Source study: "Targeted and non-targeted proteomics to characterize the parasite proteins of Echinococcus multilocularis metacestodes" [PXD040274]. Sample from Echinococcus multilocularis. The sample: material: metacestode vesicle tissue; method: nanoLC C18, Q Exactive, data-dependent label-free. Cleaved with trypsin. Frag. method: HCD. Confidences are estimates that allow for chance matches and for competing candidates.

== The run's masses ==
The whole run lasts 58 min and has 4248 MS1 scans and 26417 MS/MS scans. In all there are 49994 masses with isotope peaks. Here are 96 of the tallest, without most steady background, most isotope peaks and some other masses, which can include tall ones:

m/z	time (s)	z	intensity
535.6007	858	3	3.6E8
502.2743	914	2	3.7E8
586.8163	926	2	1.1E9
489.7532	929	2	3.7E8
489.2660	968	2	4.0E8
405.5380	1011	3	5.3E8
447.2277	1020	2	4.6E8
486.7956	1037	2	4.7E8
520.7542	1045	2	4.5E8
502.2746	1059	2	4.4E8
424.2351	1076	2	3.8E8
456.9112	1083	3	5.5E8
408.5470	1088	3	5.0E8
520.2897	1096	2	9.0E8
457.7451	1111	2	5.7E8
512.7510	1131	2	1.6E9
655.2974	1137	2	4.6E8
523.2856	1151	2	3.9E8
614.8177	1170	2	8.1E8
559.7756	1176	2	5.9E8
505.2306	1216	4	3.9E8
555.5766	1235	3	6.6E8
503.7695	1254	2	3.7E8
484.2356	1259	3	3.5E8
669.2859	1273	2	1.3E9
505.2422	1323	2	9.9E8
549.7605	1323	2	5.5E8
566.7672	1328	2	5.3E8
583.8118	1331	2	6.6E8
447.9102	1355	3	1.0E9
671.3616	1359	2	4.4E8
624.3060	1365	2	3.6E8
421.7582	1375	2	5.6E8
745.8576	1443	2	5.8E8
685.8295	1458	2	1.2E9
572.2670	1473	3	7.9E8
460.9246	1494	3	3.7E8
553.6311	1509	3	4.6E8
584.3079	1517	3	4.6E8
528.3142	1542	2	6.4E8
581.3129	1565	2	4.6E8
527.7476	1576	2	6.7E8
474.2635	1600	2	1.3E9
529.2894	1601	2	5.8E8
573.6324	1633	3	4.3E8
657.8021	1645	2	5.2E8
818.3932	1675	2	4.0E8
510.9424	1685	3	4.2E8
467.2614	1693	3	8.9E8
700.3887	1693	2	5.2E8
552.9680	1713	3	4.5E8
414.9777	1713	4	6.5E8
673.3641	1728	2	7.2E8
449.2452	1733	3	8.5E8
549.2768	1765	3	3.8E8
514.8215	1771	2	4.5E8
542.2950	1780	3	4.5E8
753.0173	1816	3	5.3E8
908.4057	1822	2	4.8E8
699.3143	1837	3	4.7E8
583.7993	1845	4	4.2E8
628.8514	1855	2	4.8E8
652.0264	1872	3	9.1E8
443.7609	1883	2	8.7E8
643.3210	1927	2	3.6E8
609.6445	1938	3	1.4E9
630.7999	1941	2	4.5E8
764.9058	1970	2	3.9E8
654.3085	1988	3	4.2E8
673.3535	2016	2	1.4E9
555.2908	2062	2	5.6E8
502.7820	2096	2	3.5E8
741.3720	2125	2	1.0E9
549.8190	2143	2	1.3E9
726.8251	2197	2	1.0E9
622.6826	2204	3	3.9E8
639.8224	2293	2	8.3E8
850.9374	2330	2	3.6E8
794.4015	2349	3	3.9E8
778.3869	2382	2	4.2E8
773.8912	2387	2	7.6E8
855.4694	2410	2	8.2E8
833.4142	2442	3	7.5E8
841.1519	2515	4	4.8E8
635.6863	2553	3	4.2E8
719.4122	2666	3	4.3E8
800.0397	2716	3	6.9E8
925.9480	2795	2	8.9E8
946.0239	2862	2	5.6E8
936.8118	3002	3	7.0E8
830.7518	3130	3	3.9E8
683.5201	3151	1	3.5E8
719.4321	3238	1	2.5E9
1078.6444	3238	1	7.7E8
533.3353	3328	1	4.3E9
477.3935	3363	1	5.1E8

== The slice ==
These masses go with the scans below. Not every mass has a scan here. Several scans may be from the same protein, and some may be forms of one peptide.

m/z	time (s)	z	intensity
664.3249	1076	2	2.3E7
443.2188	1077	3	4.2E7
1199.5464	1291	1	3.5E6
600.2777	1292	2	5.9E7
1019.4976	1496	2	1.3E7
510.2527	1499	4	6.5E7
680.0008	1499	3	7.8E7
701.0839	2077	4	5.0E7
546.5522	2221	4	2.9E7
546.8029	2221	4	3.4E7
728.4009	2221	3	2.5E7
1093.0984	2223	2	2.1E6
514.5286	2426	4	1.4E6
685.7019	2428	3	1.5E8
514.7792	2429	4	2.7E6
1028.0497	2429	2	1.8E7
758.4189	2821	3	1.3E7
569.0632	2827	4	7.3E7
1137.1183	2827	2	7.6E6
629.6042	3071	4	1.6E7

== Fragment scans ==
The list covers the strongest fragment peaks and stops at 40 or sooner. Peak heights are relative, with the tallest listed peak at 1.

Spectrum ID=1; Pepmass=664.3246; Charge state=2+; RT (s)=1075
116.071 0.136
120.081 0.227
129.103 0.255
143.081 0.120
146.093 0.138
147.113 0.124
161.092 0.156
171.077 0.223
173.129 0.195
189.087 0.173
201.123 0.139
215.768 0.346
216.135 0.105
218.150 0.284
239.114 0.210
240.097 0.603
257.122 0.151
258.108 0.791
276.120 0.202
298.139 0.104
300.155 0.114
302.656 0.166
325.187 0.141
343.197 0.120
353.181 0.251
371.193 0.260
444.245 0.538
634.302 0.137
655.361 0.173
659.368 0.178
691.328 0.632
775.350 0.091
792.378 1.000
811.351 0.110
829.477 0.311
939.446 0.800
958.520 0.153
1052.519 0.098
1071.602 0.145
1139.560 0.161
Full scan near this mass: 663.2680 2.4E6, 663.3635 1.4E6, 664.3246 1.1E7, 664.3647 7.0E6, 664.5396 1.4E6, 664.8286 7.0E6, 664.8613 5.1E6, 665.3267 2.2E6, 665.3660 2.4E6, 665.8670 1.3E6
What each peak is:
147.113  y1+
634.302  y5+
691.328  y6+
792.378  y7+
939.446  y8+
1052.519  y9+
1139.560  y10+
189.087  b2+
276.120  b3+
129.103  y1-H2O+
775.350  y7-NH3+
171.077  b2-H2O+
258.108  b3-H2O+
371.193  b4-H2O+
161.092  a2+
173.129  int(SL-CO)
201.123  int(SL)
120.081  imm. F
Match: STSLFTGGNC[Carbamidomethyl]RK (confidence 0.99)
Protein: Acetyl coenzyme A hydrolase transferase (EmuJ_001087900, A0A068YM40)
Probable co-eluting peptide: QQLEGLSKPEAK (2+, m/z 664.36): y2+ 218.150, b2+ 257.122, y4+ 444.245, y6+ 659.368, y8+ 829.477, y9+ 958.520, y10+ 1071.602

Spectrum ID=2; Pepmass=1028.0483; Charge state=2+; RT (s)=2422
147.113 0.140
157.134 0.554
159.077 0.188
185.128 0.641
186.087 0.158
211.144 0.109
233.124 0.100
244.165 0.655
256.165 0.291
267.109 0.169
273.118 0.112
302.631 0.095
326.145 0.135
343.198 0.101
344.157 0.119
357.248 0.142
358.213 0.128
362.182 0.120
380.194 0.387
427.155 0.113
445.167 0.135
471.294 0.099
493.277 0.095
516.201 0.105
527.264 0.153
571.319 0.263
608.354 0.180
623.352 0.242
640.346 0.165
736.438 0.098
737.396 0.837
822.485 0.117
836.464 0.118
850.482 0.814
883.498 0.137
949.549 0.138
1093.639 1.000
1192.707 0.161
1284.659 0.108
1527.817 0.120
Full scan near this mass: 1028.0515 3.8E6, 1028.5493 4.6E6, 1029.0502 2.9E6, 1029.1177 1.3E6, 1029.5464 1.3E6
What each peak is:
147.113  y1+
244.165  y2+
357.248  y3+
623.352  y5+
736.438  y6+
883.498  y7+
1093.639  y9+
1192.707  y10+
1527.817  y13+
185.128  b2+
256.165  b3+
343.198  b4+
157.134  a2+
159.077  int(AS)
186.087  int(GQ)
211.144  int(PI)
267.109  int(HE)
273.118  int(SGQ)
344.157  int(ASGQ)
358.213  int(PIF)
362.182  int(LHE-H2O)
380.194  int(LHE)
471.294  int(PIFL)
493.277  int(LHEI)
527.264  int(FLHE)
608.354  int(PIFLH)
737.396  int(PIFLHE)
Match: AIASGQGDYVPIFLHEIPK (confidence 0.99)
Protein: Acetyl coenzyme A hydrolase transferase (EmuJ_001087900, A0A068YM40)

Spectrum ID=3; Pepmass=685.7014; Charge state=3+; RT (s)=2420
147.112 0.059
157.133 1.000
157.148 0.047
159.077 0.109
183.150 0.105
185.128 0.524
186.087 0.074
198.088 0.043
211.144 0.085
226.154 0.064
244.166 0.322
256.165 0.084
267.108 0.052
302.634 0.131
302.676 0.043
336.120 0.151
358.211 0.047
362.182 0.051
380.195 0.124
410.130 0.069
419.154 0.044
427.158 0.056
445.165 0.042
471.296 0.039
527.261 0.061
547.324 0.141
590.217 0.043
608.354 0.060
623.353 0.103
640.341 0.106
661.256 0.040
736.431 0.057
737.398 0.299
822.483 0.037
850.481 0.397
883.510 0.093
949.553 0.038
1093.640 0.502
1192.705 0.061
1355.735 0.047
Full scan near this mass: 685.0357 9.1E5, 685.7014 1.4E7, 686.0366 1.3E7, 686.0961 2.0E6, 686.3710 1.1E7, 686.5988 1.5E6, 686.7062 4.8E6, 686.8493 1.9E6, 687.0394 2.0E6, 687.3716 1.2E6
The same neutral mass as scan 2, in a different charge state and at about the same time. Shared peaks include that scan's b3+, y1+, y2+, y5+, y6+, y7+, y9+ and y10+.
What each peak is:
147.112  y1+
244.166  y2+
623.353  y5+
736.431  y6+
883.510  y7+
1093.640  y9+
547.324  y9++
1192.705  y10+
185.128  b2+
256.165  b3+
226.154  y2-H2O+
157.133  a2+
159.077  int(AS)
183.150  int(PI-CO)
186.087  int(GQ)
211.144  int(PI)
267.108  int(HE)
336.120  int(GDY)
358.211  int(PIF)
362.182  int(LHE-H2O)
380.195  int(LHE)
471.296  int(PIFL)
527.261  int(FLHE)
608.354  int(PIFLH)
737.398  int(PIFLHE)
Match: AIASGQGDYVPIFLHEIPK (confidence 0.99)
Protein: Acetyl coenzyme A hydrolase transferase (EmuJ_001087900, A0A068YM40)

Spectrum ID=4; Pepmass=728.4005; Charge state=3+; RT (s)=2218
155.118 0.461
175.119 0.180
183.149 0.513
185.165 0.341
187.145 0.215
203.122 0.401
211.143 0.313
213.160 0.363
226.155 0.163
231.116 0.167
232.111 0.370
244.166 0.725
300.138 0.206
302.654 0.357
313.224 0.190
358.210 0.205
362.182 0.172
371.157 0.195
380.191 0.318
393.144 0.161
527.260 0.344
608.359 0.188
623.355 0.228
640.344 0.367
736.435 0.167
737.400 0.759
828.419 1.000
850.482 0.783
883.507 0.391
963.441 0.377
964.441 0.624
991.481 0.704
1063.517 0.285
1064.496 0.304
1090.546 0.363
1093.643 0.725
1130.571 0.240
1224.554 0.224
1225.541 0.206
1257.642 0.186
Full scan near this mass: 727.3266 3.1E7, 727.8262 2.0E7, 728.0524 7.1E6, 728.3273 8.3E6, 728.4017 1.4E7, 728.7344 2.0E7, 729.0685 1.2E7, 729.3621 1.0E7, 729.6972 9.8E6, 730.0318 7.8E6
Relative to scan 3, the neutral mass is about 128.10 Da heavier. Shared peaks include scan 3's y2+, y5+, y6+, y7+ and y9+. Moved by the same mass: that scan's b2+ to 313.224 (b3+ here).
What each peak is:
244.166  y2+
623.355  y5+
736.435  y6+
883.507  y7+
1093.643  y9+
313.224  b3+
828.419  b9+
991.481  b10+
1090.546  b11+
226.155  y2-H2O+
358.210  int(PIF)
362.182  int(LHE-H2O)
380.191  int(LHE)
527.260  int(FLHE)
608.359  int(PIFLH)
737.400  int(PIFLHE)
Match: KAIASGQGDYVPIFLHEIPK (confidence 0.90)
Protein: Acetyl coenzyme A hydrolase transferase (EmuJ_001087900, A0A068YM40)

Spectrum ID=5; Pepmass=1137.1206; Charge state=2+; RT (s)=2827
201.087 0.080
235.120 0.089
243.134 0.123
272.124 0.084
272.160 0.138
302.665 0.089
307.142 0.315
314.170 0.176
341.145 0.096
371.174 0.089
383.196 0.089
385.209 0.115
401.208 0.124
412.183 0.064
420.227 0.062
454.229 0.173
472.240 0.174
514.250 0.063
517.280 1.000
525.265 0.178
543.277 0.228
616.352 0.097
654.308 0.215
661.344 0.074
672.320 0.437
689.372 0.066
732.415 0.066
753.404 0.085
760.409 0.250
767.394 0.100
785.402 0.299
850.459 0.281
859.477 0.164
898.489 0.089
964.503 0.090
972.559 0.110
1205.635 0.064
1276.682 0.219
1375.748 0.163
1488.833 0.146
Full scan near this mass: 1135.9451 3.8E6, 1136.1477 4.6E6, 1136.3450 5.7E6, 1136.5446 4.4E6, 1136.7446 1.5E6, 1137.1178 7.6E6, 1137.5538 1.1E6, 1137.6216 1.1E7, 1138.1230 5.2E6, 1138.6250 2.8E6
What each peak is:
307.142  y2+
420.227  y3+
517.280  y4+
616.352  y5+
753.404  y6+
850.459  y7+
964.503  y8+
1205.635  y10+
1276.682  y11+
1375.748  y12+
1488.833  y13+
272.160  b3+
472.240  b5+
543.277  b6+
672.320  b7+
785.402  b8+
898.489  b9+
383.196  b4-H2O+
454.229  b5-H2O+
525.265  b6-H2O+
654.308  b7-H2O+
767.394  b8-H2O+
201.087  int(EA)
235.120  int(PH)
243.134  int(LE)
272.124  int(EAA)
314.170  int(ALE)
371.174  int(PLC[Carbamidomethyl])
385.209  int(ALEA)
Match: SALEAAEIIVAQINPHVPLC[Carbamidomethyl]K (confidence 0.99)
Protein: Acetyl coenzyme A hydrolase transferase (EmuJ_001087900, A0A068YM40)

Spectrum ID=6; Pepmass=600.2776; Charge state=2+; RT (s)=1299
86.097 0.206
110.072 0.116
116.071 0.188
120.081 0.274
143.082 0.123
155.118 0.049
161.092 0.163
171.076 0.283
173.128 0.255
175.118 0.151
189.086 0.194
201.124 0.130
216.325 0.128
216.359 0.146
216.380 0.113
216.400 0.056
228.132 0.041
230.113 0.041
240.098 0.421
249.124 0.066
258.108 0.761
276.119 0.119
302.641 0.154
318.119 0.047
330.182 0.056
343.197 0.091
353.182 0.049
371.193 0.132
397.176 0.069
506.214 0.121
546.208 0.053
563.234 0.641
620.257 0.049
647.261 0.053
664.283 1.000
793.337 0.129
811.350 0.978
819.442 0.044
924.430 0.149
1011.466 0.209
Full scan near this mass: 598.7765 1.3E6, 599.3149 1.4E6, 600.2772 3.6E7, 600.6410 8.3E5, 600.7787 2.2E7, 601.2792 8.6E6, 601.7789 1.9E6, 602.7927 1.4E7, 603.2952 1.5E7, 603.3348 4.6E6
Against scan 1, the neutral mass is about 128.09 Da lighter. The peaks in common include scan 1's b2+ and b3+. Moved by the same mass: that scan's y5+ to 506.214 (y4+ here), y6+ to 563.234 (y5+ here), y7+ to 664.283 (y6+ here), y8+ to 811.350 (y7+ here), y9+ to 924.430 (y8+ here).
What each peak is:
175.118  y1+
506.214  y4+
563.234  y5+
664.283  y6+
811.350  y7+
924.430  y8+
1011.466  y9+
189.086  b2+
276.119  b3+
318.119  y2-NH3+
546.208  y5-NH3+
647.261  y6-NH3+
793.337  y7-H2O+
397.176  y7-H2O++
171.076  b2-H2O+
258.108  b3-H2O+
371.193  b4-H2O+
161.092  a2+
173.128  int(SL-CO)
201.124  int(SL)
249.124  int(FT)
86.097  imm. L/I
120.081  imm. F
Match: STSLFTGGNC[Carbamidomethyl]R (confidence 0.99)
Protein: Acetyl coenzyme A hydrolase transferase (EmuJ_001087900, A0A068YM40)

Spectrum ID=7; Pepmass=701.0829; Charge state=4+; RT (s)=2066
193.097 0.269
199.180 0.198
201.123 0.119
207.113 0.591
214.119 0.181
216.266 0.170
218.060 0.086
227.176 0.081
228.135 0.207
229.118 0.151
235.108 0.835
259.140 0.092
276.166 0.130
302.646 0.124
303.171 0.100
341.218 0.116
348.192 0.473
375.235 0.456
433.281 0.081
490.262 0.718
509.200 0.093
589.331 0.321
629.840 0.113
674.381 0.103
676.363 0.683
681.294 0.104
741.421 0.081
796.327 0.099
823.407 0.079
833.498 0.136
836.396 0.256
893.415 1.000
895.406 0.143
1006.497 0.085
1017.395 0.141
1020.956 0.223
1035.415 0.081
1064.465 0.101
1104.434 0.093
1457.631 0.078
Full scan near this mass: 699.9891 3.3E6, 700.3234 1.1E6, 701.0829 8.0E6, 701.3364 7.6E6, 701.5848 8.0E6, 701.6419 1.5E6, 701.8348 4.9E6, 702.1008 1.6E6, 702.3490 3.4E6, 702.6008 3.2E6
What each peak is:
276.166  y2+
375.235  y3+
490.262  y4+
589.331  y5+
676.363  y6+
836.396  y7+
893.415  y8+
1006.497  y9+
1020.956  y18++
1064.465  y19++
235.108  b2+
348.192  b3+
674.381  b6+
259.140  y2-NH3+
207.113  a2+
199.180  int(LI-CO)
201.123  int(SI)
214.119  int(NV)
218.060  int(GC[Carbamidomethyl])
227.176  int(LI)
228.135  int(IN)
341.218  int(LIN)
Match: YALINVSPPDHHGFC[Carbamidomethyl]SIGC[Carbamidomethyl]SVDVTR (confidence 0.99)
Protein: Acetyl coenzyme A hydrolase transferase (EmuJ_001087900, A0A068YM40)

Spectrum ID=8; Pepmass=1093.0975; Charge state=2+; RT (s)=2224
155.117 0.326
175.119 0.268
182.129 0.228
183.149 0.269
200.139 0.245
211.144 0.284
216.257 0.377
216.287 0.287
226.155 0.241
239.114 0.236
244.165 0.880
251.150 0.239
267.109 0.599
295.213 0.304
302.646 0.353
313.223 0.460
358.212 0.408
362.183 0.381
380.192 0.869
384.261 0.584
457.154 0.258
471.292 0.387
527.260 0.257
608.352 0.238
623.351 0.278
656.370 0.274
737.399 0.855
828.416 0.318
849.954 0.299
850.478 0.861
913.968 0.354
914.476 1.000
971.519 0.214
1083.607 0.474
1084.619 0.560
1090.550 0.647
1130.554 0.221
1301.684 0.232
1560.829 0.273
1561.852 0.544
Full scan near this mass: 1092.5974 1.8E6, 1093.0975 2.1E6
What each peak is:
244.165  y2+
623.351  y5+
200.139  b2+
313.223  b3+
384.261  b4+
471.292  b5+
656.370  b7+
828.416  b9+
1090.550  b11+
1560.829  b15+
913.968  b17++
226.155  y2-H2O+
182.129  b2-H2O+
295.213  b3-H2O+
358.212  int(PIF)
362.183  int(LHE-H2O)
380.192  int(LHE)
527.260  int(FLHE)
608.352  int(PIFLH)
737.399  int(PIFLHE)
914.476  b17++ 13C
Match: KAIASGQGDYVPIFLHEIPK isolated at M+2 (confidence 0.99)
Protein: Acetyl coenzyme A hydrolase transferase (EmuJ_001087900, A0A068YM40)

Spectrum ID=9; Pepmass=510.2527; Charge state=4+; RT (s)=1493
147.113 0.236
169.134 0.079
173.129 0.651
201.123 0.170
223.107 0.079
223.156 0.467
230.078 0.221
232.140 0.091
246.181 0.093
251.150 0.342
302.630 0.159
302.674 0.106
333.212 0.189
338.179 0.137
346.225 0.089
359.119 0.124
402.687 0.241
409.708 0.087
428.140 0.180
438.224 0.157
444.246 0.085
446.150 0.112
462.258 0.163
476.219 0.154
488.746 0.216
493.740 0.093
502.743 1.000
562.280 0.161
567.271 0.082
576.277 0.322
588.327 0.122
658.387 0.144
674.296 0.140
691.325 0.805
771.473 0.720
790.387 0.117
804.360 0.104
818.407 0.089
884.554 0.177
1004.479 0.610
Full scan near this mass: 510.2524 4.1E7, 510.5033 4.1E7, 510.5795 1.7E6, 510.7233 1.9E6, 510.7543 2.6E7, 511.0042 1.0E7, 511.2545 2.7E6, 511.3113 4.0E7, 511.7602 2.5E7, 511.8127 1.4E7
What each peak is:
147.113  y1+
246.181  y2+
333.212  y3+
462.258  y4+
691.325  y6+
790.387  y7+
201.123  b2+
338.179  b3+
588.327  b5+
818.407  b7+
409.708  b7++
438.224  b8++
1004.479  b9+
502.743  b9++
576.277  b10++
444.246  y4-H2O+
674.296  y6-NH3+
493.740  b9-H2O++
567.271  b10-H2O++
173.129  a2+
223.156  int(HI-CO)
230.078  int(ND)
251.150  int(HI)
359.119  int(NDE)
446.150  int(NDES)
Match: TVHIHTEGEFPVNDESVK (confidence 0.99)
Protein: Acetyl coenzyme A hydrolase transferase (EmuJ_001087900, A0A068YM40)

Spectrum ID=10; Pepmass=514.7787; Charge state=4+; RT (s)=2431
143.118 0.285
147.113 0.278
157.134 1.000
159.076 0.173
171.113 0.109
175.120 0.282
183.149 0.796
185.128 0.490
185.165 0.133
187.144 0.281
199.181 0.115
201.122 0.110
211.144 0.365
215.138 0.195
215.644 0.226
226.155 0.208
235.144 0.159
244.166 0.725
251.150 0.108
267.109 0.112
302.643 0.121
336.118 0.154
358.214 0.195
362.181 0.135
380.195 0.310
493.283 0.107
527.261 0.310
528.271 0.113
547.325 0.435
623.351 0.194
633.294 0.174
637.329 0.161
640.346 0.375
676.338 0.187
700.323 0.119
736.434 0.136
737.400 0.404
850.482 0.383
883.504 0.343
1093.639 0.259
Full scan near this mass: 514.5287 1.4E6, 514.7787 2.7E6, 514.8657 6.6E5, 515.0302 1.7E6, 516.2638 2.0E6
What each peak is:
147.113  y1+
244.166  y2+
623.351  y5+
736.434  y6+
883.504  y7+
1093.639  y9+
547.325  y9++
185.128  b2+
700.323  b8+
226.155  y2-H2O+
157.134  a2+
336.118  int(GDY)
358.214  int(PIF)
362.181  int(LHE-H2O)
380.195  int(LHE)
527.261  int(FLHE)
737.400  int(PIFLHE)
Match: AIASGQGDYVPIFLHEIPK isolated at M+1 (confidence 0.99)
Protein: Acetyl coenzyme A hydrolase transferase (EmuJ_001087900, A0A068YM40)

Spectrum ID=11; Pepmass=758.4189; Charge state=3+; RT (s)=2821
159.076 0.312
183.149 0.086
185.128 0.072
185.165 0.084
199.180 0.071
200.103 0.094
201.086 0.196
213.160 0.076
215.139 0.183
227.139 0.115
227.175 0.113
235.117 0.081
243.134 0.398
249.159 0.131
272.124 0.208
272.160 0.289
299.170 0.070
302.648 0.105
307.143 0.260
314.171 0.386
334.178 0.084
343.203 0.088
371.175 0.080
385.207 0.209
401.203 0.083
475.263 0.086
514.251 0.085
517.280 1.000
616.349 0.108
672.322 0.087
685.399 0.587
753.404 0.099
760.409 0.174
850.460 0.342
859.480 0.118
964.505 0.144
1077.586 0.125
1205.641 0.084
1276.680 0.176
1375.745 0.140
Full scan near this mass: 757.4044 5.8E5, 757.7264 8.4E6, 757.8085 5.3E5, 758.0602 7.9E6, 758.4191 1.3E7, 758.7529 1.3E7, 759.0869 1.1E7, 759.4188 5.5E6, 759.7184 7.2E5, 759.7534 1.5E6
Same neutral mass as scan 5, at another charge and at about the same time. The peaks in common include scan 5's y4+, y5+, y6+, y7+, y8+, y10+, y11+ and y12+.
What each peak is:
307.143  y2+
517.280  y4+
616.349  y5+
753.404  y6+
850.460  y7+
964.505  y8+
1077.586  y9+
1205.641  y10+
1276.680  y11+
1375.745  y12+
159.076  b2+
272.160  b3+
401.203  b4+
672.322  b7+
185.128  int(AL)
185.165  int(IV-CO)
199.180  int(II-CO)
200.103  int(AQ)
201.086  int(EA)
213.160  int(IV)
215.139  int(LE-CO)
227.175  int(II)
235.117  int(PH)
243.134  int(LE)
272.124  int(EAA)
299.170  int(VAQ)
314.171  int(ALE)
371.175  int(PLC[Carbamidomethyl])
385.207  int(ALEA)
Match: SALEAAEIIVAQINPHVPLC[Carbamidomethyl]K (confidence 0.99)
Protein: Acetyl coenzyme A hydrolase transferase (EmuJ_001087900, A0A068YM40)

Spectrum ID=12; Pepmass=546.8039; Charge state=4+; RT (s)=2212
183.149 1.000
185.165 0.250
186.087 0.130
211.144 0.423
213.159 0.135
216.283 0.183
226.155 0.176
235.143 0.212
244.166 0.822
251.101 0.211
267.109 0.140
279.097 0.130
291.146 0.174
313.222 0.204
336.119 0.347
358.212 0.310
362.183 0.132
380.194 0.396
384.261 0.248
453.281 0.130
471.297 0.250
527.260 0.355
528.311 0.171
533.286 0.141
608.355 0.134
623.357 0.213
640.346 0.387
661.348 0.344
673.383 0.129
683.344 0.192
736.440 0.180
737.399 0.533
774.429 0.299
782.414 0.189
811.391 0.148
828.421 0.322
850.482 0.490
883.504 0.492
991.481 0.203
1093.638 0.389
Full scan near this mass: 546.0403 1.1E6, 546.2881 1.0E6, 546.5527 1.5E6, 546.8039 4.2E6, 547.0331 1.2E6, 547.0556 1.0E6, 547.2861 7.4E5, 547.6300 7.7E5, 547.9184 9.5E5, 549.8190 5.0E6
What each peak is:
244.166  y2+
623.357  y5+
736.440  y6+
883.504  y7+
1093.638  y9+
313.222  b3+
384.261  b4+
471.297  b5+
528.311  b6+
828.421  b9+
991.481  b10+
226.155  y2-H2O+
453.281  b5-H2O+
811.391  b9-NH3+
336.119  int(GDY)
358.212  int(PIF)
362.183  int(LHE-H2O)
380.194  int(LHE)
527.260  int(FLHE)
608.355  int(PIFLH)
737.399  int(PIFLHE)
Match: KAIASGQGDYVPIFLHEIPK isolated at M+1 (confidence 0.99)
Protein: Acetyl coenzyme A hydrolase transferase (EmuJ_001087900, A0A068YM40)

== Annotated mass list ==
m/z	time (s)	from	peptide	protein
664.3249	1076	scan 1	STSLFTGGNC[Carbamidomethyl]RK	Acetyl coenzyme A hydrolase transferase (A0A068YM40)
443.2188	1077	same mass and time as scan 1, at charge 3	STSLFTGGNC[Carbamidomethyl]RK	Acetyl coenzyme A hydrolase transferase (A0A068YM40)
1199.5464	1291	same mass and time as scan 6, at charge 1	STSLFTGGNC[Carbamidomethyl]R	Acetyl coenzyme A hydrolase transferase (A0A068YM40)
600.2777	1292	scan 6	STSLFTGGNC[Carbamidomethyl]R	Acetyl coenzyme A hydrolase transferase (A0A068YM40)
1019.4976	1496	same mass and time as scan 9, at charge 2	TVHIHTEGEFPVNDESVK	Acetyl coenzyme A hydrolase transferase (A0A068YM40)
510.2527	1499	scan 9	TVHIHTEGEFPVNDESVK	Acetyl coenzyme A hydrolase transferase (A0A068YM40)
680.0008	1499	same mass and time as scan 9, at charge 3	TVHIHTEGEFPVNDESVK	Acetyl coenzyme A hydrolase transferase (A0A068YM40)
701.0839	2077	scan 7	YALINVSPPDHHGFC[Carbamidomethyl]SIGC[Carbamidomethyl]SVDVTR	Acetyl coenzyme A hydrolase transferase (A0A068YM40)
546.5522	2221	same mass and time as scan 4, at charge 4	KAIASGQGDYVPIFLHEIPK	Acetyl coenzyme A hydrolase transferase (A0A068YM40)
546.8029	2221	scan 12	KAIASGQGDYVPIFLHEIPK isolated at M+1	Acetyl coenzyme A hydrolase transferase (A0A068YM40)
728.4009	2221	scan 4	KAIASGQGDYVPIFLHEIPK	Acetyl coenzyme A hydrolase transferase (A0A068YM40)
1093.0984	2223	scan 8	KAIASGQGDYVPIFLHEIPK isolated at M+2	Acetyl coenzyme A hydrolase transferase (A0A068YM40)
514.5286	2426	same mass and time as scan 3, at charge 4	AIASGQGDYVPIFLHEIPK	Acetyl coenzyme A hydrolase transferase (A0A068YM40)
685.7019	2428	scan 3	AIASGQGDYVPIFLHEIPK	Acetyl coenzyme A hydrolase transferase (A0A068YM40)
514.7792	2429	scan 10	AIASGQGDYVPIFLHEIPK isolated at M+1	Acetyl coenzyme A hydrolase transferase (A0A068YM40)
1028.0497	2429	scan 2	AIASGQGDYVPIFLHEIPK	Acetyl coenzyme A hydrolase transferase (A0A068YM40)
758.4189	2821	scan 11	SALEAAEIIVAQINPHVPLC[Carbamidomethyl]K	Acetyl coenzyme A hydrolase transferase (A0A068YM40)
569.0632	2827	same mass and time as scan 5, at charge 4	SALEAAEIIVAQINPHVPLC[Carbamidomethyl]K	Acetyl coenzyme A hydrolase transferase (A0A068YM40)
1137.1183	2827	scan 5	SALEAAEIIVAQINPHVPLC[Carbamidomethyl]K	Acetyl coenzyme A hydrolase transferase (A0A068YM40)
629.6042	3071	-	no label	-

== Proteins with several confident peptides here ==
- Scans 1, 2, 3, 4, 5, 6, 7, 8, 9, 10, 11 and 12: 7 peptides of Acetyl coenzyme A hydrolase transferase (EmuJ_001087900, A0A068YM40). These scans cover residues 87-104, 109-139 and 150-195 of its 506 residues.